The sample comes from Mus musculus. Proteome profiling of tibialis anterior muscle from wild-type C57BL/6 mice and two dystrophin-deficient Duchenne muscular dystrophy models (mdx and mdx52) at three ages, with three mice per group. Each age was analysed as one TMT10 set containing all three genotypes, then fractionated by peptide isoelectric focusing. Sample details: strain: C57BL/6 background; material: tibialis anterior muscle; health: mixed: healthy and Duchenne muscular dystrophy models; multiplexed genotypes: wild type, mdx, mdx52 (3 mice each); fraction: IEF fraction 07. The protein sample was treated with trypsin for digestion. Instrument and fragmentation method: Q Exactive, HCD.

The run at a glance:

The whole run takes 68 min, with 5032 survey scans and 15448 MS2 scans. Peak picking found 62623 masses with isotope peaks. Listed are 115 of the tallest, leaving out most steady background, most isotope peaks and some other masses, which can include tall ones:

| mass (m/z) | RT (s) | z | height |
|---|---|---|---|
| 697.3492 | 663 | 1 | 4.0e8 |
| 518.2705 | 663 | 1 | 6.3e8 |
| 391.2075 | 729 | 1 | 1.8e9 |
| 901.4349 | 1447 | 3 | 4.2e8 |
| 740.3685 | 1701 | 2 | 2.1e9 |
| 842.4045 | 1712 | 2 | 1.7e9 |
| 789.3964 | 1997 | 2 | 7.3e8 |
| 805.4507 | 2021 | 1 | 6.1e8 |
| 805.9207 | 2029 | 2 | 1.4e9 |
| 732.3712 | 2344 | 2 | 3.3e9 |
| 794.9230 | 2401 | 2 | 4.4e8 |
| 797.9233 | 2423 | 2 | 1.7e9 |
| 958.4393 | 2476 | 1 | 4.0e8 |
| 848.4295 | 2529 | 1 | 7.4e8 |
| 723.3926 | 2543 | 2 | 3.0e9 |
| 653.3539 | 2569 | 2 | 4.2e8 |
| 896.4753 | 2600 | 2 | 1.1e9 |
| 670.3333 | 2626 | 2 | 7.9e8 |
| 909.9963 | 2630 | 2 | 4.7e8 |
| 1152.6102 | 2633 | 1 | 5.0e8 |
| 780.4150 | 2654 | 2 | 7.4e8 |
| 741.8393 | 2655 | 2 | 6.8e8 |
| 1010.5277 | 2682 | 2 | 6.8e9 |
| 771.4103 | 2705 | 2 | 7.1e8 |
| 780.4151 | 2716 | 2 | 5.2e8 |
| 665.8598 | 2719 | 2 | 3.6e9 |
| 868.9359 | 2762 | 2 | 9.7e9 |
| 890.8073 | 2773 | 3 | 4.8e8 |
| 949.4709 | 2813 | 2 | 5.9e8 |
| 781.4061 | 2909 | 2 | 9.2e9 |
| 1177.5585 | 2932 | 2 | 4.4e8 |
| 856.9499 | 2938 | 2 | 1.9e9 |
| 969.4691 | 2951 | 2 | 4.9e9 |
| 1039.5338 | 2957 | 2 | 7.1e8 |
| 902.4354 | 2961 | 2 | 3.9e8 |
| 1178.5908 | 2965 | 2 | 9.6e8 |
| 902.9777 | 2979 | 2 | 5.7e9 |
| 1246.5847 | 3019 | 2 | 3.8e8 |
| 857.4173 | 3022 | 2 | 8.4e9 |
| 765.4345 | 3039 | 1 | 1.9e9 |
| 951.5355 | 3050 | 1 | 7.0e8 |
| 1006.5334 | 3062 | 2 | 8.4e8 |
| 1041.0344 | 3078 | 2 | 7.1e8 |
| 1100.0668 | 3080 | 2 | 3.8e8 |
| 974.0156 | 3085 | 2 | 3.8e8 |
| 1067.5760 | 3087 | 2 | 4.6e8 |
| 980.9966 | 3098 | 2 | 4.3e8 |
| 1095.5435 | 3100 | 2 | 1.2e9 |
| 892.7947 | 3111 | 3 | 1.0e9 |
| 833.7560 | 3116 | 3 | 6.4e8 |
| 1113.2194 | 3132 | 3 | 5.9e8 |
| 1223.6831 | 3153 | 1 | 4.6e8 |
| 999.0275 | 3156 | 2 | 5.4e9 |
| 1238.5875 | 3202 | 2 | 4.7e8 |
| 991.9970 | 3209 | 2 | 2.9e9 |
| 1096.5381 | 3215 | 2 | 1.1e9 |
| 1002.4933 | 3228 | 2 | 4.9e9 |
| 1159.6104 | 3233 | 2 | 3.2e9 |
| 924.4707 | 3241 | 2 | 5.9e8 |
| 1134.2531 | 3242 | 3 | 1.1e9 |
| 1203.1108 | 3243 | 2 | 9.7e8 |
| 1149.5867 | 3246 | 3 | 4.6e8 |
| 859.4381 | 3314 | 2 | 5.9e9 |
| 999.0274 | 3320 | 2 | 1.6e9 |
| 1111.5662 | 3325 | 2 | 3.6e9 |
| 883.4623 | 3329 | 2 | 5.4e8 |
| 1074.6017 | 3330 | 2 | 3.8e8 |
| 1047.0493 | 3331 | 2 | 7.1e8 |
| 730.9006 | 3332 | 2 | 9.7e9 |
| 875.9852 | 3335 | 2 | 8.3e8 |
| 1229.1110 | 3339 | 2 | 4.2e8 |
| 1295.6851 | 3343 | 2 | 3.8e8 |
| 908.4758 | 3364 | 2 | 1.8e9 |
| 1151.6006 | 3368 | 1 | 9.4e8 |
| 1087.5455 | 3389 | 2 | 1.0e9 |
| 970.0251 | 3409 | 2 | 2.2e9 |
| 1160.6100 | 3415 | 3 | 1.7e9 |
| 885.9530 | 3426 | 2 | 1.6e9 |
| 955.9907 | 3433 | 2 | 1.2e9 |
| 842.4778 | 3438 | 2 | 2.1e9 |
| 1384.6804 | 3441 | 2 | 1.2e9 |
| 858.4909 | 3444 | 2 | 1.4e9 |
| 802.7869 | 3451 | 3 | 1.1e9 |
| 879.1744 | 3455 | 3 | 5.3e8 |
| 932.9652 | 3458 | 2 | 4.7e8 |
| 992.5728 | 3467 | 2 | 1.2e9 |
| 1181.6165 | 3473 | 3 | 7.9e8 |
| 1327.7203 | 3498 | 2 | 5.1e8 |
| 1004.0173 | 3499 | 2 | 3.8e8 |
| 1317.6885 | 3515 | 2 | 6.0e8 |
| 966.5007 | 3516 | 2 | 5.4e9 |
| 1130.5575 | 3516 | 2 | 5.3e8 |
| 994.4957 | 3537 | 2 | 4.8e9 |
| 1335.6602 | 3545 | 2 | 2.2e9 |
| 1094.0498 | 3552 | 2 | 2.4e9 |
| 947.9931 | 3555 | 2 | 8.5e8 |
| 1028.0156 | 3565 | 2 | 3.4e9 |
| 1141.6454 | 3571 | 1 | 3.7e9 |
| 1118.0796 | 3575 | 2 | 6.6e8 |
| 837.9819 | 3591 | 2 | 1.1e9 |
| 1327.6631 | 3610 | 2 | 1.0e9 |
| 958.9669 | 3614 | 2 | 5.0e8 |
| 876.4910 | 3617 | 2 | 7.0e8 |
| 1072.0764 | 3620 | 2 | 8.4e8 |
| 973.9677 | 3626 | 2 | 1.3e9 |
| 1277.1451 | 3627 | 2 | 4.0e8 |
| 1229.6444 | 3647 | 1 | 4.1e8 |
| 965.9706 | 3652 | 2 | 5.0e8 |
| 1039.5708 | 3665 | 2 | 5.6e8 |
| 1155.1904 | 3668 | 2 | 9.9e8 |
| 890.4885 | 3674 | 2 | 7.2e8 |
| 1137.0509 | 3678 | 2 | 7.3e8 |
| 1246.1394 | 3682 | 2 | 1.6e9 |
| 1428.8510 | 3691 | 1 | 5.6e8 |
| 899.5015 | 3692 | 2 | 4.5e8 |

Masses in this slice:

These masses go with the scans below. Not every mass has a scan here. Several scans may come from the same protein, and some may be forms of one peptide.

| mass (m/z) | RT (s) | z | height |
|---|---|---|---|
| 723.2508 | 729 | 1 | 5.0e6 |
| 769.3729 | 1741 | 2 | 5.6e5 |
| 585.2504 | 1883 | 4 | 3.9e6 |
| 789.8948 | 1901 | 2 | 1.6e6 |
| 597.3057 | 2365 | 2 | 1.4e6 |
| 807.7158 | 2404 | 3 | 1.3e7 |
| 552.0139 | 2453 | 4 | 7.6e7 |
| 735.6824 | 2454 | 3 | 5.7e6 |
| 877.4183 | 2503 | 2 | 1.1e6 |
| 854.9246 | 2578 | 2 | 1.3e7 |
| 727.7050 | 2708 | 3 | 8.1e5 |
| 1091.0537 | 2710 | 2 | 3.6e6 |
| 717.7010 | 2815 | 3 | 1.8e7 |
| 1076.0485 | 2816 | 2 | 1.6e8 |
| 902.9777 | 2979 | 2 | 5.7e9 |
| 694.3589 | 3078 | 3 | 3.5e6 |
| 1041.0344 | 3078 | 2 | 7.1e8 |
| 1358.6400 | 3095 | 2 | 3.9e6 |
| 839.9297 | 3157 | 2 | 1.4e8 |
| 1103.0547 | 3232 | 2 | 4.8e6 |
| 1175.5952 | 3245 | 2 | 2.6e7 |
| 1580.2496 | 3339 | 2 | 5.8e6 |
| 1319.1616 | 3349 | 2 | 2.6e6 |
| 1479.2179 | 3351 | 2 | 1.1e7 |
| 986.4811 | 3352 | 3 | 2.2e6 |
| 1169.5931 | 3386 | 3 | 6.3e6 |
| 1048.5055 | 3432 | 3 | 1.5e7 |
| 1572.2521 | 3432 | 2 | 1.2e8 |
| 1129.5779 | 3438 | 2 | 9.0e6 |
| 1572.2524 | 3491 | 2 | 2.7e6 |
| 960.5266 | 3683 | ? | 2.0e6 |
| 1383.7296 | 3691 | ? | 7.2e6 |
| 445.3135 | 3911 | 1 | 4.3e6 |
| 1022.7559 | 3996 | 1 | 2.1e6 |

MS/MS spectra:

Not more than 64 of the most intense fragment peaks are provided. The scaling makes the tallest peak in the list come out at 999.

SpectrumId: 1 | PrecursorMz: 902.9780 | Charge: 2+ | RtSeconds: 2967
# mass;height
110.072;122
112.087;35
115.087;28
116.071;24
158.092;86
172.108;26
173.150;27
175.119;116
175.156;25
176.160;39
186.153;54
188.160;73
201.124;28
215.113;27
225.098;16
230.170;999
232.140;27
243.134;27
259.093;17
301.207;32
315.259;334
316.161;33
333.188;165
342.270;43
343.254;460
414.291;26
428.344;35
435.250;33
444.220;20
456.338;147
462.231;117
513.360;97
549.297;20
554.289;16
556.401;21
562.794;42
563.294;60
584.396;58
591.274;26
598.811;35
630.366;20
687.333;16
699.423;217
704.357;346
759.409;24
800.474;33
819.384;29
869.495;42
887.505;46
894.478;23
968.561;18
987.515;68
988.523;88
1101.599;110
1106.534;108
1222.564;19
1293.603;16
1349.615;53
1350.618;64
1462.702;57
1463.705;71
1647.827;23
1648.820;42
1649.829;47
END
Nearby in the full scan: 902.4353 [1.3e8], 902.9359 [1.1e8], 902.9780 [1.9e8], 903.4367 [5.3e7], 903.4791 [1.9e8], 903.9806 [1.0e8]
Putative peptide: [TMT6plex]-ILGADTSVDLEETGR, probability 99%
Source protein: ATP synthase F(1) complex subunit alpha, mitochondrial (Atp5f1a, Q03265)
Labelled peaks:
112.087  R-NH3 immonium
158.092  y1-NH3
175.119  y1
215.113  y2-NH3
230.170  intact tag
232.140  y2
243.134  int LE
259.093  int EE
315.259  a1
316.161  y3-NH3
333.188  y3
343.254  b1
428.344  a2
444.220  y4-H2O
456.338  b2
462.231  y4
513.360  b3
556.401  a4
584.396  b4
591.274  y5
687.333  y6-NH3
699.423  b5
704.357  y6
800.474  b6
819.384  y7
869.495  b7-H2O
887.505  b7
968.561  b8-H2O
1101.599  b9
1106.534  y10
1349.615  y13
1350.618  y13+i
1462.702  y14
1463.705  y14+i

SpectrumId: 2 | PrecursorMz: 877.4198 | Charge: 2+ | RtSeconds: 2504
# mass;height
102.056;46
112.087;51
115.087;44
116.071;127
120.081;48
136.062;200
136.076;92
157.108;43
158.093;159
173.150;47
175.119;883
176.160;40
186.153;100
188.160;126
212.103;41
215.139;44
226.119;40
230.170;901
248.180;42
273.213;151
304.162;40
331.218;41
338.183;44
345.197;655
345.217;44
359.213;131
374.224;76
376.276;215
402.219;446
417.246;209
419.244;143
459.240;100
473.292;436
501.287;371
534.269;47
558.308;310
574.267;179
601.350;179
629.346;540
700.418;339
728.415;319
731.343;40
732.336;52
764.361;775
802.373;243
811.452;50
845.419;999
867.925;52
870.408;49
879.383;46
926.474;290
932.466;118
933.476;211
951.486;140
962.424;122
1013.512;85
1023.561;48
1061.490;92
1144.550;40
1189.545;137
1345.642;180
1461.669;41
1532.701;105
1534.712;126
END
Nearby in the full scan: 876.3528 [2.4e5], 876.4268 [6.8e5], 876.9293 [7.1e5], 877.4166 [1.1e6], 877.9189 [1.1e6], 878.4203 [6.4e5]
Putative peptide: [TMT6plex]-DGVGAVM[Oxidation]DSMELER, probability 99%
Source protein: Elongation factor G, mitochondrial (Gfm1, Q8K0D5)
Labelled peaks:
102.056  E immonium
112.087  R-NH3 immonium
157.108  y1-H2O
158.093  y1-NH3
175.119  y1
230.170  intact tag
304.162  y2
345.197  b1
374.224  a2
402.219  b2
417.246  y3
473.292  a3
501.287  b3
558.308  b4
601.350  a5
629.346  b5
700.418  a6
728.415  b6
764.361  y6
811.452  b7-CH4SO
845.419  precursor-CH4SO(2+)
879.383  y7
926.474  b8-CH4SO
962.424  y8-CH4SO
1013.512  b9-CH4SO
1061.490  y9-CH4SO
1144.550  b10-CH4SO
1189.545  y11-CH4SO
1345.642  y13-CH4SO

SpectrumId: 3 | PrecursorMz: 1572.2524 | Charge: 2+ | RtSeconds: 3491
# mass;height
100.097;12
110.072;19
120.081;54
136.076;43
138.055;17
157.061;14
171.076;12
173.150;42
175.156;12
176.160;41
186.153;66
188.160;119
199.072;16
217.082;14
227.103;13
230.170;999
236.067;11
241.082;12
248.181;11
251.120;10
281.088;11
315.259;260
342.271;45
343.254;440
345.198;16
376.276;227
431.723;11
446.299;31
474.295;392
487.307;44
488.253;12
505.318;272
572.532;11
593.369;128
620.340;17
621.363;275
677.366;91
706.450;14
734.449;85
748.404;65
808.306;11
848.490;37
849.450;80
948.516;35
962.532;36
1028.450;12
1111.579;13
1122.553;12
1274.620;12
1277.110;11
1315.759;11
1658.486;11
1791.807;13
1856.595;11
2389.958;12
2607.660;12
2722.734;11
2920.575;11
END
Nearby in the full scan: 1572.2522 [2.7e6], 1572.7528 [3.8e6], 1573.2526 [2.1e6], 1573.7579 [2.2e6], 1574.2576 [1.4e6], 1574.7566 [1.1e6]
Putative peptide: [TMT6plex]-IMFINNC[Carbamidomethyl]SLTDDSEYYVTAGDEK[TMT6plex], probability 99%
Source protein: Myosin-binding protein C, slow-type (Mybpc1, Q6P6L5)
Labelled peaks:
120.081  F immonium
136.076  Y immonium
199.072  int TD-H2O
217.082  int TD
230.170  intact tag
315.259  a1
343.254  b1
376.276  y1
446.299  a2
474.295  b2
487.307  y2-H2O
505.318  y2
593.369  a3
620.340  y3
621.363  b3
677.366  y4
706.450  a4
734.449  b4
748.404  y5
848.490  b5
849.450  y6
948.516  y7
962.532  b6
1111.579  y8
1122.553  b7

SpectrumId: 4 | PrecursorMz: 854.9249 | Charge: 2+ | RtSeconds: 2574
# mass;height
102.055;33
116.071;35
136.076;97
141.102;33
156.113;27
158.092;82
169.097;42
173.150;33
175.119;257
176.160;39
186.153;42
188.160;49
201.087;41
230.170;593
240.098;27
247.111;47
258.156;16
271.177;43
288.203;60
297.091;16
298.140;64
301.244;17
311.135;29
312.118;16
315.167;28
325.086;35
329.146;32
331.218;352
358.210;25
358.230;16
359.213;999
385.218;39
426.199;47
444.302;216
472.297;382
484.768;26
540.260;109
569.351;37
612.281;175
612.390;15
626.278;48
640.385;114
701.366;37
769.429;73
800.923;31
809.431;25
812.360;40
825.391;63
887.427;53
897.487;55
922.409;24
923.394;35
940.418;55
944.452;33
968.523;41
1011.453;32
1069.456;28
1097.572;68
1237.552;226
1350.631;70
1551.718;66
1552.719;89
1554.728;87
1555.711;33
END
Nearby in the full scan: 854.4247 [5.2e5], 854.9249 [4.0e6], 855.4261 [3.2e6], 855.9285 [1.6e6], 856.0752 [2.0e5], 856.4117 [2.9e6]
Putative peptide: [TMT6plex]-EIPAEVYEDMQR, probability 99%
Source protein: Coiled-coil domain containing 83 (Ccdc83, D3YUZ0)
Labelled peaks:
102.055  E immonium
136.076  Y immonium
141.102  int PA-CO
158.092  y1-NH3
169.097  int PA
175.119  y1
201.087  int AE
230.170  intact tag
298.140  int PAE
331.218  a1
359.213  b1
444.302  a2
472.297  b2
569.351  b3
612.390  a4
640.385  b4
769.429  b5
922.409  y7-H2O
923.394  y7-NH3
940.418  y7
1069.456  y8
1237.552  y10
1350.631  y11

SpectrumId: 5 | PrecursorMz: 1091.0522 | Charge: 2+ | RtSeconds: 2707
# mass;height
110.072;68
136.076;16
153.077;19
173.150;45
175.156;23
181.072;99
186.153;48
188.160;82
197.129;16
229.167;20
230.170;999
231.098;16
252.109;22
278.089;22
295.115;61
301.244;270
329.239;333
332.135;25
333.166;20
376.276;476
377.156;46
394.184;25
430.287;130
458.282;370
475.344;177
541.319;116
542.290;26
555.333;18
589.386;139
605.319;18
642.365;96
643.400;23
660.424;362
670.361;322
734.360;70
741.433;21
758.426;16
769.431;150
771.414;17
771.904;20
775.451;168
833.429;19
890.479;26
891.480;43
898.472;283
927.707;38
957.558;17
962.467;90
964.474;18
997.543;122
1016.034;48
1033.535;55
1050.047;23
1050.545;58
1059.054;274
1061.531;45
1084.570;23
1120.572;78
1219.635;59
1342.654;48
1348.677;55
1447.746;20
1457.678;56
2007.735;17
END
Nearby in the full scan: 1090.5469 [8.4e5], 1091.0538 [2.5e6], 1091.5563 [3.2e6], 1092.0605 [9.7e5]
Putative peptide: [TMT6plex]-VEM[Oxidation]EVEVSE[Methyl]DDANVK[TMT6plex], probability 90%
Source protein: Myosin-binding protein C, slow-type (Mybpc1, Q6P6L5)
Labelled peaks:
230.170  intact tag
231.098  int SE[Methyl]
301.244  a1
329.239  b1
376.276  y1
430.287  a2
458.282  b2
475.344  y2
541.319  b3-CH4SO
589.386  y3
605.319  b3
643.400  y4-NH3
660.424  y4
670.361  b4-CH4SO
734.360  b4
758.426  y5-NH3
769.431  b5-CH4SO
775.451  y5
833.429  b5
890.479  y6
898.472  b6-CH4SO
962.467  b6
997.543  b7-CH4SO
1033.535  y7
1059.054  precursor-CH4SO(2+)
1061.531  b7
1084.570  b8-CH4SO
1120.572  y8
1219.635  y9
1342.654  b10-CH4SO
1348.677  y10
1447.746  y11
1457.678  b11-CH4SO

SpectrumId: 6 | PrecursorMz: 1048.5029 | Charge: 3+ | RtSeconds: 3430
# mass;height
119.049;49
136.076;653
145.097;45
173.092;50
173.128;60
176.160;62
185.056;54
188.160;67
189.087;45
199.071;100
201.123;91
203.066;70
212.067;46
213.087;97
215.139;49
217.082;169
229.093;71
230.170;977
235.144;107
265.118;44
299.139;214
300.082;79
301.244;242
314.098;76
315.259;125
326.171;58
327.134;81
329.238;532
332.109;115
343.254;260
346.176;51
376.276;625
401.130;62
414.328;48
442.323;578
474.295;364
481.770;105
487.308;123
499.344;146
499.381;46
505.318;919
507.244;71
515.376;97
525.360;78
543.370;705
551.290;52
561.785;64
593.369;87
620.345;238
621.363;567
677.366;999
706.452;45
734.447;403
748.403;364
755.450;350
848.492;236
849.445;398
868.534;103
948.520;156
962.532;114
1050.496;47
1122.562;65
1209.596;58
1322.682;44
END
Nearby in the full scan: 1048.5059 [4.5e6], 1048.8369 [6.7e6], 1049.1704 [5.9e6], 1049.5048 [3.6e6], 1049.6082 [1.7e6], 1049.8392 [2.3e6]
The same neutral mass as scan 3, in a different charge state. Shared peaks include scan 3's b7, y1, y2, y3, y4, y5, y6 and y7.
Putative peptide: [TMT6plex]-IMFINNC[Carbamidomethyl]SLTDDSEYYVTAGDEK[TMT6plex], probability 99%
Source protein: Myosin-binding protein C, slow-type (Mybpc1, Q6P6L5)
Labelled peaks:
136.076  Y immonium
145.097  int TA-CO
173.092  int TA
173.128  int SL-CO
185.056  int DS-H2O
189.087  int TD-CO
199.071  int TD-H2O
201.123  int SL
203.066  int DS
215.139  int LT
217.082  int TD
229.093  int NN
230.170  intact tag
299.139  int YY-CO
314.098  int TDD-H2O
315.259  a1
327.134  int YY
332.109  int TDD
343.254  b1
376.276  y1
474.295  b2
487.308  y2-H2O
505.318  y2
593.369  a3
620.345  y3
621.363  b3
677.366  y4
706.452  a4
734.447  b4
748.403  y5
848.492  b5
849.445  y6
948.520  y7
962.532  b6
1122.562  b7
1209.596  b8
1322.682  b9

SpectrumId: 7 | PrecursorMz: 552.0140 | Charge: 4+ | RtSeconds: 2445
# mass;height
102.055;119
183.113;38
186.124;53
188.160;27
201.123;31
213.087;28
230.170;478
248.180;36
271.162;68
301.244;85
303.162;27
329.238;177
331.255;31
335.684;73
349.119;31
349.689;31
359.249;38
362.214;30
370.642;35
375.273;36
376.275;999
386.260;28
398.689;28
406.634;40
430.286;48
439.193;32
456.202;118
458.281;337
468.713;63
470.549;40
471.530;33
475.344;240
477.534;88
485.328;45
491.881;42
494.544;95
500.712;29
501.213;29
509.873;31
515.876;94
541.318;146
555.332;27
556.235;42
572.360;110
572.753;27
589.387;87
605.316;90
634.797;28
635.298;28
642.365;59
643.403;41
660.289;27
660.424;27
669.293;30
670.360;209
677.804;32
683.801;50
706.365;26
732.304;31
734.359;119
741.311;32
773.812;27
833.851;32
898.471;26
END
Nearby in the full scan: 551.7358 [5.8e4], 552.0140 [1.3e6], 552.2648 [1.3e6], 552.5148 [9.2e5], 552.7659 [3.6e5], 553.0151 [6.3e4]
Relative to scan 5, this peptide measures about 23.94 Da heavier. Shared peaks include that scan's b1, b2, b3, b4, y1, y2, y3 and y4.
Putative peptide: [TMT6plex]-VEM[Oxidation]EVEVSEDDANVK[TMT6plex] and a calcium ion in place of two protons (+37.947 Da), position not fixed by the fragments, probability 90%
Source protein: Myosin-binding protein C, slow-type (Mybpc1, Q6P6L5)
Labelled peaks:
102.055  E immonium
230.170  intact tag
301.244  a1
329.238  b1
359.249  y1-NH3
376.275  y1
430.286  a2
456.202  y6-NH3(2+)
458.281  b2
475.344  y2
541.318  b3-CH4SO
572.360  y3-NH3
572.753  y8(2+)
589.387  y3
605.316  b3
643.403  y4-NH3
660.424  y4
670.360  b4-CH4SO
677.804  y10-H2O(2+)
706.365  a4
734.359  b4
898.471  b6-CH4SO

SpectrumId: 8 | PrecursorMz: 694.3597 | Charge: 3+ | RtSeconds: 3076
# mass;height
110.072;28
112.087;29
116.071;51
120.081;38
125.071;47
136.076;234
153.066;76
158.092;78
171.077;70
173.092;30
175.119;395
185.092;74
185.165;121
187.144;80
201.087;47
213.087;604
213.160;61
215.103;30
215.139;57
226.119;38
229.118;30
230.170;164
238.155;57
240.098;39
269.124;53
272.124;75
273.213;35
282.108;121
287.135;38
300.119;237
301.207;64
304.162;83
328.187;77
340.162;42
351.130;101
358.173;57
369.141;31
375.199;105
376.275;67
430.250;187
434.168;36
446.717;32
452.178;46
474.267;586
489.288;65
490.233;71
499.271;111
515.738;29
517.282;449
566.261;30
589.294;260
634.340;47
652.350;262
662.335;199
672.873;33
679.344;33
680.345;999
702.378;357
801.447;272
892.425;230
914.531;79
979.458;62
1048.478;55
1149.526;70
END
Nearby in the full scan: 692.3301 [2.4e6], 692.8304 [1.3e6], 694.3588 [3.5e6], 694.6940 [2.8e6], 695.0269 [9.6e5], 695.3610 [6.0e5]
Putative peptide: [TMT6plex]-AESYPDSSTLVIDVAER, probability 99%
Source protein: Myosin-binding protein C, slow-type (Mybpc1, Q6P6L5)
Labelled peaks:
112.087  R-NH3 immonium
136.076  Y immonium
158.092  y1-NH3
173.092  int AE-CO
175.119  y1
185.092  int PD-CO
185.165  int LV-CO
187.144  int TL-CO
201.087  int AE
213.087  int PD
213.160  int LV
215.103  int DV
215.139  int TL
229.118  int ID
230.170  intact tag
273.213  a1
282.108  int PDS-H2O
287.135  y2-NH3
300.119  int PDS
301.207  b1
304.162  y2
328.187  int VID
358.173  y3-NH3
375.199  y3
430.250  b2
474.267  y4
489.288  a3
499.271  b3-H2O
517.282  b3
589.294  y5
652.350  a4
662.335  b4-H2O
680.345  b4
702.378  y6
801.447  y7
892.425  b6
914.531  y8
979.458  b7
1048.478  b8-H2O
1149.526  b9-H2O

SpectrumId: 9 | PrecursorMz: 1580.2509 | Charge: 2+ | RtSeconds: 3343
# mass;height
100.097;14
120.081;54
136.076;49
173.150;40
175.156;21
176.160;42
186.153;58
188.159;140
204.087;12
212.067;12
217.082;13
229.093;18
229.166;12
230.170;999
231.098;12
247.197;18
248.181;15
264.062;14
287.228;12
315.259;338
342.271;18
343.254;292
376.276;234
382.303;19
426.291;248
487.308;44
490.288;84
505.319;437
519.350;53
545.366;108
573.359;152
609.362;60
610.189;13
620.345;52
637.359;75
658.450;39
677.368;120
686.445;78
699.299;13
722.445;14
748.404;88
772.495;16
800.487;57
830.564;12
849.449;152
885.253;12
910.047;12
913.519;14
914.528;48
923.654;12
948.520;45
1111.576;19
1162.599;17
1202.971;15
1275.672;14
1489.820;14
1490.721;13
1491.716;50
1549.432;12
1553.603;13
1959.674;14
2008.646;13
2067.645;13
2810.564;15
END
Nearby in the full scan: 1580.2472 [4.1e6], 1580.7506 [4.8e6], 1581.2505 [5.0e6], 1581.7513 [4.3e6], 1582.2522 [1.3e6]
Relative to scan 3, this peptide measures about 16.00 Da heavier. The peaks in common include scan 3's y1, y2, y3, y4, y5, y6, y7 and y8. Moved by the same mass: scan 3's b2 to 490.288, b3 to 637.359.
Putative peptide: [TMT6plex]-IM[Oxidation]FINNC[Carbamidomethyl]SLTDDSEYYVTAGDEK[TMT6plex], probability 99%
Source protein: Myosin-binding protein C, slow-type (Mybpc1, Q6P6L5)
Labelled peaks:
120.081  F immonium
136.076  Y immonium
217.082  int TD
229.093  int NN
230.170  intact tag
315.259  a1
343.254  b1
376.276  y1
426.291  b2-CH4SO
487.308  y2-H2O
490.288  b2
505.319  y2
573.359  b3-CH4SO
609.362  a3
620.345  y3
637.359  b3
677.368  y4
686.445  b4-CH4SO
748.404  y5
800.487  b5-CH4SO
849.449  y6
914.528  b6-CH4SO
948.520  y7
1111.576  y8
1490.721  y11

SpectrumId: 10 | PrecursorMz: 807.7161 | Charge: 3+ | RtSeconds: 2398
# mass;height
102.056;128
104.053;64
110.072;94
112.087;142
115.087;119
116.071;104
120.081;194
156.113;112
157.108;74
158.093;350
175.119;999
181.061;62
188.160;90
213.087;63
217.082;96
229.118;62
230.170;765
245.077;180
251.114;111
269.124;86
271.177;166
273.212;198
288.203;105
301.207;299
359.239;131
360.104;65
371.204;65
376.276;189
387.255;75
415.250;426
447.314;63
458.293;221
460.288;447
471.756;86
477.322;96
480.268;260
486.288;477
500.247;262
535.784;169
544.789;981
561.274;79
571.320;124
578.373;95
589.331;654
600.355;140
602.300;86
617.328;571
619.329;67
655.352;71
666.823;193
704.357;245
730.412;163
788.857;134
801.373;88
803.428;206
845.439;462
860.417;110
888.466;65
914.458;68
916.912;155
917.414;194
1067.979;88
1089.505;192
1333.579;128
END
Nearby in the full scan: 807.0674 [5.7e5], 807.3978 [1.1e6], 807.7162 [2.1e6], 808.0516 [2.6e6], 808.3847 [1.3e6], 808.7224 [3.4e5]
Putative peptide: [TMT6plex]-ANAMLDEDEDERVDETALR, probability 99%
Source protein: Ubiquitin-associated domain-containing protein 1 (Ubac1, Q8VDI7)
Labelled peaks:
102.056  E immonium
104.053  M immonium
112.087  R-NH3 immonium
157.108  y1-H2O
158.093  y1-NH3
175.119  y1
217.082  int DE-CO
229.118  int LD
230.170  intact tag
245.077  int DE
271.177  y2-NH3
273.212  a1
288.203  y2
301.207  b1
359.239  y3
360.104  int DED
371.204  int RVD
387.255  a2
415.250  b2
458.293  a3
460.288  y4
471.756  y8-NH3(2+)
480.268  y8(2+)
486.288  b3
500.247  int DERV
535.784  y9-H2O(2+)
544.789  y9(2+)
571.320  y5-H2O
589.331  y5
602.300  y10(2+)
617.328  b4
666.823  y11(2+)
704.357  y6
730.412  b5
788.857  y13(2+)
803.428  y7
845.439  b6
916.912  b14(2+)
917.414  b14(2+)+i
1089.505  b8
1333.579  b10

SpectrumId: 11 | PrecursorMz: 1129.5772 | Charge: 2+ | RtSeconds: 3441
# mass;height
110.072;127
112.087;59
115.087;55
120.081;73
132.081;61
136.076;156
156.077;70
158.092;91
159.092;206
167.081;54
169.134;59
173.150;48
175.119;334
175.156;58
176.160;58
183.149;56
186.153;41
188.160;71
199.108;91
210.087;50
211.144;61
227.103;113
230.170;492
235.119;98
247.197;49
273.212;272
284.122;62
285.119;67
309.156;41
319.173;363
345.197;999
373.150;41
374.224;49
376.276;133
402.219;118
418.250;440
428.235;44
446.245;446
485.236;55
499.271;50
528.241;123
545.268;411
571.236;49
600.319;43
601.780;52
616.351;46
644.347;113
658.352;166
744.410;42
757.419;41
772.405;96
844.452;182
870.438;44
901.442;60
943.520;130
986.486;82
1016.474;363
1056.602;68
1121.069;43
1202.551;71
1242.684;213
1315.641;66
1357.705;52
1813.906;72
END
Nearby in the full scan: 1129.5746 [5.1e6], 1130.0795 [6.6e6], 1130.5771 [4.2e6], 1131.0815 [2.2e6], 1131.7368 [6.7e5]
Putative peptide: [TMT6plex]-DTPTQEDWLVSVLPEGSR, probability 99%
Source protein: Xaa-Pro aminopeptidase 1 (Xpnpep1, Q6P1B1)
Labelled peaks:
112.087  R-NH3 immonium
158.092  y1-NH3
159.092  W immonium
175.119  y1
183.149  int LP-CO
199.108  int TP
211.144  int LP
227.103  int PE
230.170  intact tag
284.122  int PEG
319.173  y3
345.197  b1
418.250  a2
428.235  b2-H2O
446.245  b2
528.241  y5-NH3
545.268  y5
571.236  int PTQED
616.351  a4
644.347  b4
658.352  y6
744.410  a5
757.419  y7
772.405  b5
844.452  y8
901.442  b6
943.520  y9
1016.474  b7
1056.602  y10
1121.069  precursor-NH3(2+)
1202.551  b8
1242.684  y11
1315.641  b9
1357.705  y12

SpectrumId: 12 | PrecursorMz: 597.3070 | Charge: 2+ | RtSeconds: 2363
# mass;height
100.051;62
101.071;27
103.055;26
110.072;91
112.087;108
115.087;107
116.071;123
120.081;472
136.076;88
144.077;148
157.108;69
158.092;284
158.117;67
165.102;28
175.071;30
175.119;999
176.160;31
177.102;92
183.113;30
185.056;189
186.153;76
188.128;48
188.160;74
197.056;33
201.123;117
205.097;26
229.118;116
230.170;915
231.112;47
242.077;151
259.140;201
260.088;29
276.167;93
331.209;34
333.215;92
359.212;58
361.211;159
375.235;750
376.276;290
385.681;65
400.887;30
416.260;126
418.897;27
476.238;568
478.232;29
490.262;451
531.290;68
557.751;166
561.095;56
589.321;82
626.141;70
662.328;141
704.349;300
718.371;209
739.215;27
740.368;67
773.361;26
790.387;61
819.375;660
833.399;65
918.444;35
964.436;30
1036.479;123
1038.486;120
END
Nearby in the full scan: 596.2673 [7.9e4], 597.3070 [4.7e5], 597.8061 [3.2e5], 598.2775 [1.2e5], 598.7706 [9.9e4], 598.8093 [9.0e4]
Putative peptide: [TMT6plex]-MDIDDVTR, probability 99%
Source protein: ATP-binding cassette sub-family A member 7 (Abca7, Q91V24)
Labelled peaks:
112.087  R-NH3 immonium
157.108  y1-H2O
158.092  y1-NH3
175.119  y1
183.113  int VT-H2O
201.123  int VT
229.118  int DI
230.170  intact tag
259.140  y2-NH3
276.167  y2
333.215  a1
361.211  b1
375.235  y3
476.238  b2
490.262  y4
589.321  b3
704.349  b4
718.371  y6
819.375  b5
833.399  y7
918.444  b6

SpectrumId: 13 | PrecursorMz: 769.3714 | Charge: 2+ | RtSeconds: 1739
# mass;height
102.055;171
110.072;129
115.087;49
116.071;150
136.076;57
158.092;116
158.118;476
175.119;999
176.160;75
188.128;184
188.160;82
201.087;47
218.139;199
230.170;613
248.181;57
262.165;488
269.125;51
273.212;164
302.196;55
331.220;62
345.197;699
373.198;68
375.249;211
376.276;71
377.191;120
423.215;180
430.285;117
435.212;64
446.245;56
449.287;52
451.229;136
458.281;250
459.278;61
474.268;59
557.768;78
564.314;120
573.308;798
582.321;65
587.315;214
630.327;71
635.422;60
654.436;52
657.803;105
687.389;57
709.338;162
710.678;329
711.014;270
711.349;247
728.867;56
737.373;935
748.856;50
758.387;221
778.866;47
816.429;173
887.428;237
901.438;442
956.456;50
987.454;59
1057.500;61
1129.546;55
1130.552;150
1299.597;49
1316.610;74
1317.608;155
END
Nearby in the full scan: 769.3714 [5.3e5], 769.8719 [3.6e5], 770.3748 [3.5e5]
Putative peptide: [TMT6plex]-DLDGQESM[Oxidation]IER, probability 99%
Source protein: Ubiquitin carboxyl-terminal hydrolase 16 (Usp16, Q99LG0)
Labelled peaks:
102.055  E immonium
158.092  y1-NH3
175.119  y1
230.170  intact tag
345.197  b1
430.285  a2
458.281  b2
573.308  b3
587.315  y5-CH4SO
630.327  b4
737.373  precursor-CH4SO(2+)
758.387  b5
887.428  b6
901.438  y8-CH4SO
956.456  b7-H2O
1057.500  b8-CH4SO
1129.546  y10-CH4SO

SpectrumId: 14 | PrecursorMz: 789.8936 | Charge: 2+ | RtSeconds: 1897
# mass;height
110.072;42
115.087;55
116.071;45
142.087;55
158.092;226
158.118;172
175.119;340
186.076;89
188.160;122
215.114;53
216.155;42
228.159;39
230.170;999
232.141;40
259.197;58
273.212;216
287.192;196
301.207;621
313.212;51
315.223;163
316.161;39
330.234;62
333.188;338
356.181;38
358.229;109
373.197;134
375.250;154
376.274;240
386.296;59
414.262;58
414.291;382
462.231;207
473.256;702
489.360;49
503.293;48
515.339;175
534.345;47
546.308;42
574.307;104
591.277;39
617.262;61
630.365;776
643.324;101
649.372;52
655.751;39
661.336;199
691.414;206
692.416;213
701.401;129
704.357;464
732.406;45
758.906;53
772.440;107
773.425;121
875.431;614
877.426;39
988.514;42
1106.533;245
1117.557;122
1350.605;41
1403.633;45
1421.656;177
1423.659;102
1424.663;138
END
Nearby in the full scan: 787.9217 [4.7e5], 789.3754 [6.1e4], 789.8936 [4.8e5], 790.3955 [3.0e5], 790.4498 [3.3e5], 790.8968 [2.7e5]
Against scan 1, this peptide measures about 226.17 Da lighter. Recurring here: scan 1's y1, y2, y3, y4, y5, y6 and y10. Shifted by that mass: that scan's b3 to 287.192 (b1 here), b4 to 358.229 (b2 here), b5 to 473.256 (b3 here), b6 to 574.307 (b4 here), b7 to 661.336 (b5 here).
Putative peptide: [TMT6plex]-GADTSVDLEETGR, probability 99%
Source protein: ATP synthase F(1) complex subunit alpha, mitochondrial (Atp5f1a, Q03265)
Labelled peaks:
158.092  y1-NH3
175.119  y1
215.114  y2-NH3
230.170  intact tag
232.141  y2
259.197  a1
287.192  b1
316.161  y3-NH3
330.234  a2
333.188  y3
358.229  b2
462.231  y4
473.256  b3
546.308  a4
574.307  b4
591.277  y5
643.324  b5-H2O
661.336  b5
704.357  y6
875.431  b7
988.514  b8
1106.533  y10
1117.557  b9

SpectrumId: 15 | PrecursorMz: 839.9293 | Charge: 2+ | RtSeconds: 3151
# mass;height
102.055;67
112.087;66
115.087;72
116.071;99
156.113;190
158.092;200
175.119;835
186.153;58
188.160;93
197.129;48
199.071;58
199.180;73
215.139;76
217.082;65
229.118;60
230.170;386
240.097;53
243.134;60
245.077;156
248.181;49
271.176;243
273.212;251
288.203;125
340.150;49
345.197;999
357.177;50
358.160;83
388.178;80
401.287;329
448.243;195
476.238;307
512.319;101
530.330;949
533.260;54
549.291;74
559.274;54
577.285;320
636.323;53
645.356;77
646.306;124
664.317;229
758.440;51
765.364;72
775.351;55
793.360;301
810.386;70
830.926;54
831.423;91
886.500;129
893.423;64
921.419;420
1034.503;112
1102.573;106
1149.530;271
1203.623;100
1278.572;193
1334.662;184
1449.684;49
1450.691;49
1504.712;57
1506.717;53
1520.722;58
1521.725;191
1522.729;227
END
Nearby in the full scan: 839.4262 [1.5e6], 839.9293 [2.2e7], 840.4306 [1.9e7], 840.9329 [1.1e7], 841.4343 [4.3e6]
Putative peptide: [TMT6plex]-DMTSEQLDEILR, probability 99%
Source protein: Sodium/potassium-transporting ATPase subunit alpha-2 (Atp1a2, Q6PIE5)
Labelled peaks:
102.055  E immonium
112.087  R-NH3 immonium
158.092  y1-NH3
175.119  y1
199.071  int SE-H2O
215.139  int EI-CO
217.082  int SE
229.118  int LD
230.170  intact tag
243.134  int EI
245.077  int DE
271.176  y2-NH3
288.203  y2
340.150  int LDE-H2O
345.197  b1
357.177  int QLD
358.160  int LDE
401.287  y3
448.243  a2
476.238  b2
512.319  y4-H2O
530.330  y4
549.291  a3
559.274  b3-H2O
577.285  b3
636.323  a4
645.356  y5
646.306  b4-H2O
664.317  b4
758.440  y6
765.364  a5
775.351  b5-H2O
793.360  b5
830.926  precursor-H2O(2+)
831.423  precursor-NH3(2+)
886.500  y7
893.423  a6
921.419  b6
1034.503  b7
1102.573  y9
1149.530  b8
1203.623  y10
1278.572  b9
1334.662  y11

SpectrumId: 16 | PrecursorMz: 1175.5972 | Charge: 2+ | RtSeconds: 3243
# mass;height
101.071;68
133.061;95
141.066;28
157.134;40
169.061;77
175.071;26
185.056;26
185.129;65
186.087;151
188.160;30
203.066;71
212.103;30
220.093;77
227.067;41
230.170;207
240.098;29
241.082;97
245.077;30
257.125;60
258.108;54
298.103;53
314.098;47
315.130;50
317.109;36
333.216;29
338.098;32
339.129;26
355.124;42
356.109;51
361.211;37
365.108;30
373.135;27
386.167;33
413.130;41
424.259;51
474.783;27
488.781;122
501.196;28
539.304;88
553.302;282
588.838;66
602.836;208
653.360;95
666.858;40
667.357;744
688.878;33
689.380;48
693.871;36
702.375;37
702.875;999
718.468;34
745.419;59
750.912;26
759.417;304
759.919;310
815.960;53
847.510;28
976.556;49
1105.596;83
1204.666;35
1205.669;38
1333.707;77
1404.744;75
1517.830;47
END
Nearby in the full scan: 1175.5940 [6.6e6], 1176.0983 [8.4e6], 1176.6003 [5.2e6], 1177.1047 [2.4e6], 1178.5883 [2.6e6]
Putative peptide: [TMT6plex]-MK[TMT6plex]EEEVEALLAGQEDSN, probability 99%
Source protein: Myosin light chain 1/3, skeletal muscle isoform (Myl1, P05977)
Labelled peaks:
101.071  Q immonium
133.061  y1
203.066  y2-NH3
220.093  y2
230.170  intact tag
257.125  int AGQ
315.130  int GQE
317.109  y3-H2O
333.216  a1
355.124  int QED-H2O
361.211  b1
373.135  int QED
386.167  int AGQE
693.871  b8-H2O(2+)
702.875  b8(2+)
718.468  b2
759.417  b9(2+)
759.919  b9(2+)+i
815.960  b10(2+)
847.510  b3
976.556  b4
1105.596  b5
1204.666  b6
1205.669  b6+i
1333.707  b7
1404.744  b8
1517.830  b9

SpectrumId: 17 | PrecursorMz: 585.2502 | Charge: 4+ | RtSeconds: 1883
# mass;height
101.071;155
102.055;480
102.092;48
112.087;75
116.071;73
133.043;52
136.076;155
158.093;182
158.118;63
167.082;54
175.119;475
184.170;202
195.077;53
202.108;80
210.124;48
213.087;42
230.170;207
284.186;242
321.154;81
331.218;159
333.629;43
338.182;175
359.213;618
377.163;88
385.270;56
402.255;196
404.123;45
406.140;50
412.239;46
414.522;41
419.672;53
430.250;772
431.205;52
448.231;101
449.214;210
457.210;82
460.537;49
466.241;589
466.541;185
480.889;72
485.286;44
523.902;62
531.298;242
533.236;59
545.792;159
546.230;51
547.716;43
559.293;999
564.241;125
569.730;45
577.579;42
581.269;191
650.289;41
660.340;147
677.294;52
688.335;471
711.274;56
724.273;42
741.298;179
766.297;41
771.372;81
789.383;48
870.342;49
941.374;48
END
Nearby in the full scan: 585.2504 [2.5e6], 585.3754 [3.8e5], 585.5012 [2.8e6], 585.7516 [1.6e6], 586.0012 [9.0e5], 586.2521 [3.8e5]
Putative peptide: not identified

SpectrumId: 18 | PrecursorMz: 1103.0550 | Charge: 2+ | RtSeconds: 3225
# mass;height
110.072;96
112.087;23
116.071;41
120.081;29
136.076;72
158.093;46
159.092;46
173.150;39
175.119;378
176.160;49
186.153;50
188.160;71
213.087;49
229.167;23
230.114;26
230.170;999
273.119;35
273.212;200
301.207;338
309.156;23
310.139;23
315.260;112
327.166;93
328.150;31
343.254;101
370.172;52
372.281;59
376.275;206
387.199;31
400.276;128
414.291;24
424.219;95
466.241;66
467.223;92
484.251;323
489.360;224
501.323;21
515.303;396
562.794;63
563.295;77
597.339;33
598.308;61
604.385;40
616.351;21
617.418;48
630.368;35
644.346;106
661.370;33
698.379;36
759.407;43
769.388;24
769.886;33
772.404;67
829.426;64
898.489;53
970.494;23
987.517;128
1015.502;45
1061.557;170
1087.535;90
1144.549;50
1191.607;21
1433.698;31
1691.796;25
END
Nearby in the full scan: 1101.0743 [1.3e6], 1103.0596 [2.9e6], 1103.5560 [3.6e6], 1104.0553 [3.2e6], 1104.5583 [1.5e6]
Putative peptide: [TMT6plex]-AVDEQGWEYSITIPPDR, probability 99%
Source protein: Dysferlin (Dysf, Q9ESD7)
Labelled peaks:
112.087  R-NH3 immonium
136.076  Y immonium
158.093  y1-NH3
159.092  W immonium
175.119  y1
213.087  int PD
230.170  intact tag
273.119  y2-NH3
273.212  a1
301.207  b1
310.139  int PPD
370.172  y3-NH3
372.281  a2
387.199  y3
400.276  b2
466.241  y4-H2O
467.223  y4-NH3
484.251  y4
515.303  b3
597.339  y5
616.351  a4
644.346  b4
698.379  y6
772.404  b5
829.426  b6
1015.502  b7
1061.557  y9
1144.549  b8
1433.698  y12

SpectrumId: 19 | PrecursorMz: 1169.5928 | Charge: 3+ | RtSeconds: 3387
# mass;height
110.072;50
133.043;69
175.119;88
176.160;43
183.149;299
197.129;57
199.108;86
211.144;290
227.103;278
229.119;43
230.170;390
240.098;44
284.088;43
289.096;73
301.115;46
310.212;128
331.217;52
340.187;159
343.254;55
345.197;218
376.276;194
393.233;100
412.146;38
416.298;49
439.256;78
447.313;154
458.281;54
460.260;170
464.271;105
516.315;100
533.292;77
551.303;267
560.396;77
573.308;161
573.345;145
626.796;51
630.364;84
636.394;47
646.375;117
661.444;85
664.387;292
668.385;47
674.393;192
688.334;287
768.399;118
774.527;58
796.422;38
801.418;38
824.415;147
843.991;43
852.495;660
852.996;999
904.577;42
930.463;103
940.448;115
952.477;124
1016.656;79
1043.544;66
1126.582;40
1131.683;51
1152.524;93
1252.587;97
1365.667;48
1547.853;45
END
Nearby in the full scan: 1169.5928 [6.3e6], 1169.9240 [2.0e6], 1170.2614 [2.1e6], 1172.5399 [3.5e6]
Putative peptide: [TMT6plex]-YASIC[Carbamidomethyl]QQN[Deamidated]GIVPIVEPEILPDGDHDLK[Succinyl]R, probability 35%
Source protein: Fructose-bisphosphate aldolase A (Aldoa, P05064) (or a close relative), if the peptide is right
Labelled peaks:
110.072  H immonium
133.043  C(cam) immonium
175.119  y1
230.170  intact tag
301.115  int QN[Deamidated]G
310.212  int IVP
340.187  int PEI
393.233  b1
439.256  int PIVE
464.271  b2
516.315  y3
533.292  b3-H2O
551.303  b3
636.394  a4
646.375  b4-H2O
664.387  b4
768.399  y5
796.422  a5
824.415  b5
940.448  y7
952.477  b6
1152.524  y9
1252.587  b9
1365.667  b10

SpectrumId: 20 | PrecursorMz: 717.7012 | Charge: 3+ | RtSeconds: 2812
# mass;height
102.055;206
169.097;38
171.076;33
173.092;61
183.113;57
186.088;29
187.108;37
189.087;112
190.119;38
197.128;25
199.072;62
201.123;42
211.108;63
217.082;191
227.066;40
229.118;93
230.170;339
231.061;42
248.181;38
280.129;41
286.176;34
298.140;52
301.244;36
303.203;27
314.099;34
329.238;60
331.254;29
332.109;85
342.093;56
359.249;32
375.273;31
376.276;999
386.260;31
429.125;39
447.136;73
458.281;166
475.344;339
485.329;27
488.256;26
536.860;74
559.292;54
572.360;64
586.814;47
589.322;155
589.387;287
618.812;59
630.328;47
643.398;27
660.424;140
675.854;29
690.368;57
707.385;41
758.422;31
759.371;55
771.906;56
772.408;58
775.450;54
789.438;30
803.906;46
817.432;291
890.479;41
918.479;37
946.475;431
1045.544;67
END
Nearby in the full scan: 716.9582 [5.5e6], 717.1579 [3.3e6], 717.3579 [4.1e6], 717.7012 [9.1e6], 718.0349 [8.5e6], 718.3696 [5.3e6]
Against scan 5, the neutral mass is about 30.01 Da lighter. Shared peaks include scan 5's b1, b2, y1, y2, y3, y4, y5 and y6.
Putative peptide: [TMT6plex]-VEMEVEVSEDDANVK[TMT6plex], probability 99%
Source protein: Myosin-binding protein C, slow-type (Mybpc1, Q6P6L5)
Labelled peaks:
102.055  E immonium
169.097  int VS-H2O
186.088  int AN
187.108  int VS
189.087  int SE-CO
199.072  int SE-H2O
201.123  int EV-CO
211.108  int EV-H2O
217.082  int SE
229.118  int EV
230.170  intact tag
231.061  int DD
301.244  a1
314.099  int SED-H2O
329.238  b1
332.109  int SED
359.249  y1-NH3
376.276  y1
447.136  int SEDD
458.281  b2
475.344  y2
572.360  y3-NH3
589.322  b3
589.387  y3
643.398  y4-NH3
660.424  y4
758.422  y5-NH3
775.450  y5
789.438  a5
817.432  b5
890.479  y6
918.479  a6
946.475  b6
1045.544  b7

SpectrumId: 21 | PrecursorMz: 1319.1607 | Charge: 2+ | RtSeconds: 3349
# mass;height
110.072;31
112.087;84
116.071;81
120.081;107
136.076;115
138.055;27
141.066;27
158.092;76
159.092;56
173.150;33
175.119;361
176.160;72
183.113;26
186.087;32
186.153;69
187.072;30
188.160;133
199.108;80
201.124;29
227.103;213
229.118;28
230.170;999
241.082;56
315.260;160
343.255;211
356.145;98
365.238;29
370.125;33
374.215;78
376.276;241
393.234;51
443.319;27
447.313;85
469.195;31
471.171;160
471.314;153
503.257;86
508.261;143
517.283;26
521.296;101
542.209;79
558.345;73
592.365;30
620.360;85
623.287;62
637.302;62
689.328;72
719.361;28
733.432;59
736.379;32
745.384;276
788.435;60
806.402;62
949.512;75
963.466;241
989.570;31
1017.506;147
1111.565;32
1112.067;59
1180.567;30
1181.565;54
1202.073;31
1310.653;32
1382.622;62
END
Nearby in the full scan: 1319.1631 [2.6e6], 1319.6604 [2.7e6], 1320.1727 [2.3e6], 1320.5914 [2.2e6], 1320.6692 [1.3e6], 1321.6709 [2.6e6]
Putative peptide: [TMT6plex]-LQSTENDYINASLVDIEEAQR, probability 99%
Source protein: Tyrosine-protein phosphatase non-receptor type 2 (Ptpn2, Q06180)
Labelled peaks:
112.087  R-NH3 immonium
136.076  Y immonium
158.092  y1-NH3
175.119  y1
230.170  intact tag
315.260  a1
343.255  b1
374.215  y3
443.319  a2
471.314  b2
503.257  y4
558.345  b3
745.384  y6
788.435  b5
1017.506  b7
1180.567  b8
1310.653  precursor-NH3(2+)

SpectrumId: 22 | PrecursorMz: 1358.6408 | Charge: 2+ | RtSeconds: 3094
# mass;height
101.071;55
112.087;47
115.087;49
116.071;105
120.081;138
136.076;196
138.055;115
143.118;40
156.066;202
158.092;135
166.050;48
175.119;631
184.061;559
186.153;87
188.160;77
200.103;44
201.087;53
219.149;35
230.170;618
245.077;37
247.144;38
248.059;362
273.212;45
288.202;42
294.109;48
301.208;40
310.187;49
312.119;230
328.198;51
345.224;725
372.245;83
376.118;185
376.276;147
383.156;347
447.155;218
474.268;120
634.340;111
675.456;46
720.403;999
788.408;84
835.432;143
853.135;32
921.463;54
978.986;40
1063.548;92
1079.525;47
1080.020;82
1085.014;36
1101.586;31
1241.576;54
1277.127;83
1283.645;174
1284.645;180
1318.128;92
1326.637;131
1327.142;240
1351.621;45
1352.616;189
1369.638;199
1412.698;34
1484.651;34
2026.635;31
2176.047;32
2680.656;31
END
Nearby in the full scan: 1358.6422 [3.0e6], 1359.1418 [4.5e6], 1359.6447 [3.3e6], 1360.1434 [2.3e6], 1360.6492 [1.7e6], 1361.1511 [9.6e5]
Putative peptide: [TMT6plex]-M[Oxidation]QAISNNK[Succinyl]DQGGYEDFVEGLR, probability 40%
Source protein: Myosin light chain 1/3, skeletal muscle isoform (Myl1, P05977), if the peptide is right
Labelled peaks:
101.071  Q immonium
112.087  R-NH3 immonium
120.081  F immonium
136.076  Y immonium
158.092  y1-NH3
175.119  y1
230.170  intact tag
288.202  y2
328.198  y3-NH3
345.224  y3
474.268  y4
720.403  y6
835.432  y7
1241.576  y11
1283.645  b9-CH4SO
1284.645  b9-CH4SO+i
1326.637  precursor-CH4SO(2+)
1327.142  precursor-CH4SO(2+)+i
1351.621  y12-H2O
1352.616  y12-NH3
1369.638  y12
1484.651  y13

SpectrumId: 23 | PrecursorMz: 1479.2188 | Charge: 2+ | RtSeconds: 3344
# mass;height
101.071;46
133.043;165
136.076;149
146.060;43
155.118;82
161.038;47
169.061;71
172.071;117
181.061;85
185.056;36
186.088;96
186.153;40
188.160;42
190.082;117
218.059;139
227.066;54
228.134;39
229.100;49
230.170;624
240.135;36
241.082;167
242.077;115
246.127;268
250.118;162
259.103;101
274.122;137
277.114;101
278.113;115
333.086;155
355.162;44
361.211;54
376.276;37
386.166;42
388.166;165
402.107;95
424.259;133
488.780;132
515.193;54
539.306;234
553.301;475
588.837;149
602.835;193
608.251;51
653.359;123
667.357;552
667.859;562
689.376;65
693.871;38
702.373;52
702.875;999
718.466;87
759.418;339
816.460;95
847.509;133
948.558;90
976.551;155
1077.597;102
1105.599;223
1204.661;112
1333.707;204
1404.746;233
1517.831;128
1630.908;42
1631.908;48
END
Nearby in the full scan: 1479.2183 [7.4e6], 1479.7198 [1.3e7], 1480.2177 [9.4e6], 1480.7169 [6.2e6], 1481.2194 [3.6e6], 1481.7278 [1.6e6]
Against scan 16, this peptide measures about 607.24 Da heavier. Recurring here: scan 16's b2, b3, b4, b5, b6, b7, b8 and b9.
Putative peptide: [TMT6plex]-MK[TMT6plex]EEEVEALLAGQEDSNGC[Carbamidomethyl]INY, probability 90%
Source protein: Myosin light chain 1/3, skeletal muscle isoform (Myl1, P05977)
Labelled peaks:
101.071  Q immonium
133.043  C(cam) immonium
136.076  Y immonium
230.170  intact tag
278.113  y2-H2O
361.211  b1
718.466  b2
847.509  b3
948.558  a4
976.551  b4
1077.597  a5
1105.599  b5
1204.661  b6
1333.707  b7
1404.746  b8
1517.831  b9
1630.908  b10
1631.908  b10+i

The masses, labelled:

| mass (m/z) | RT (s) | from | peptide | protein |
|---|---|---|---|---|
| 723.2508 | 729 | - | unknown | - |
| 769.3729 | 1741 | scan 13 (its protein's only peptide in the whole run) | [TMT6plex]-DLDGQESM[Oxidation]IER | Usp16 (rests on one peptide) |
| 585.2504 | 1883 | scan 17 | unknown | - |
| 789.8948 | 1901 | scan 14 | [TMT6plex]-GADTSVDLEETGR | Atp5f1a |
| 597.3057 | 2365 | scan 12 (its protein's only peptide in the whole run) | [TMT6plex]-MDIDDVTR | Abca7 (rests on one peptide) |
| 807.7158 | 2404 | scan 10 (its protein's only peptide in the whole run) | [TMT6plex]-ANAMLDEDEDERVDETALR | Ubac1 (rests on one peptide) |
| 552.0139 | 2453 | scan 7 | [TMT6plex]-VEM[Oxidation]EVEVSEDDANVK[TMT6plex] with a calcium ion in place of two protons (+37.947 Da); the site is not settled | Mybpc1 |
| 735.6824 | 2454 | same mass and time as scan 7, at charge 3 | [TMT6plex]-VEM[Oxidation]EVEVSEDDANVK[TMT6plex] plus a calcium ion in place of two protons (+37.947 Da), site not determined | Mybpc1 |
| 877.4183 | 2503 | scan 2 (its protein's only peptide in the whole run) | [TMT6plex]-DGVGAVM[Oxidation]DSMELER | Gfm1 (rests on one peptide) |
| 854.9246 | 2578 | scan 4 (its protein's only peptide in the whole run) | [TMT6plex]-EIPAEVYEDMQR | Ccdc83 (rests on one peptide) |
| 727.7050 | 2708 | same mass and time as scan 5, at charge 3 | [TMT6plex]-VEM[Oxidation]EVEVSE[Methyl]DDANVK[TMT6plex] | Mybpc1 |
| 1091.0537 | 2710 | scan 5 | [TMT6plex]-VEM[Oxidation]EVEVSE[Methyl]DDANVK[TMT6plex] | Mybpc1 |
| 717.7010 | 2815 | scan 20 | [TMT6plex]-VEMEVEVSEDDANVK[TMT6plex] | Mybpc1 |
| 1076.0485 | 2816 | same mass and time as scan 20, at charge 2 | [TMT6plex]-VEMEVEVSEDDANVK[TMT6plex] | Mybpc1 |
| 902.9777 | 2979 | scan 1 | [TMT6plex]-ILGADTSVDLEETGR | Atp5f1a |
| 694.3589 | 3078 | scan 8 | [TMT6plex]-AESYPDSSTLVIDVAER | Mybpc1 |
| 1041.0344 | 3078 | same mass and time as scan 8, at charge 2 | [TMT6plex]-AESYPDSSTLVIDVAER | Mybpc1 |
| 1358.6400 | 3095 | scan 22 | [TMT6plex]-M[Oxidation]QAISNNK[Succinyl]DQGGYEDFVEGLR (only a guess) | Myl1, if the peptide is right |
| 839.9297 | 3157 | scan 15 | [TMT6plex]-DMTSEQLDEILR | Atp1a2 |
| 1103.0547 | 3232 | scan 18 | [TMT6plex]-AVDEQGWEYSITIPPDR | Dysf |
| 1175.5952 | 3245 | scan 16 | [TMT6plex]-MK[TMT6plex]EEEVEALLAGQEDSN | Myl1 |
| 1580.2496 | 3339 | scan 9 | [TMT6plex]-IM[Oxidation]FINNC[Carbamidomethyl]SLTDDSEYYVTAGDEK[TMT6plex] | Mybpc1 |
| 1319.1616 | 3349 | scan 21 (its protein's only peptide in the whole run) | [TMT6plex]-LQSTENDYINASLVDIEEAQR | Ptpn2 (rests on one peptide) |
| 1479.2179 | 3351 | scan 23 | [TMT6plex]-MK[TMT6plex]EEEVEALLAGQEDSNGC[Carbamidomethyl]INY | Myl1 |
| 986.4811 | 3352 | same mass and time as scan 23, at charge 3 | [TMT6plex]-MK[TMT6plex]EEEVEALLAGQEDSNGC[Carbamidomethyl]INY | Myl1 |
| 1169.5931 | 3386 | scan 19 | [TMT6plex]-YASIC[Carbamidomethyl]QQN[Deamidated]GIVPIVEPEILPDGDHDLK[Succinyl]R (only a guess) | Aldoa (or a close relative), if the peptide is right |
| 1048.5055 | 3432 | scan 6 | [TMT6plex]-IMFINNC[Carbamidomethyl]SLTDDSEYYVTAGDEK[TMT6plex] | Mybpc1 |
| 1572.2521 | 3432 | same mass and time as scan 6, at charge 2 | [TMT6plex]-IMFINNC[Carbamidomethyl]SLTDDSEYYVTAGDEK[TMT6plex] | Mybpc1 |
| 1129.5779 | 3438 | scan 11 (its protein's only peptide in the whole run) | [TMT6plex]-DTPTQEDWLVSVLPEGSR | Xpnpep1 (rests on one peptide) |
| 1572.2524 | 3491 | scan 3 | [TMT6plex]-IMFINNC[Carbamidomethyl]SLTDDSEYYVTAGDEK[TMT6plex] | Mybpc1 |
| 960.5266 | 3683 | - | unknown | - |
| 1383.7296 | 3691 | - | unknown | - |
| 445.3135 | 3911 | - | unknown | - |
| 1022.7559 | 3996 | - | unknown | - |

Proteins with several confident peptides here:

- Scans 1 and 14: 2 peptides of ATP synthase F(1) complex subunit alpha, mitochondrial (Atp5f1a, Q03265). These scans cover residues 59-73 of its 553 residues.
- Scans 3, 5, 6, 7, 8, 9 and 20: 3 peptides of Myosin-binding protein C, slow-type (Mybpc1, Q6P6L5). These scans cover residues 309-331, 360-374 and 576-592 of its 1124 residues.
- Scans 16 and 23: 2 peptides of Myosin light chain 1/3, skeletal muscle isoform (Myl1, P05977). These scans cover residues 157-178 of its 188 residues. Scan 22 may belong here too.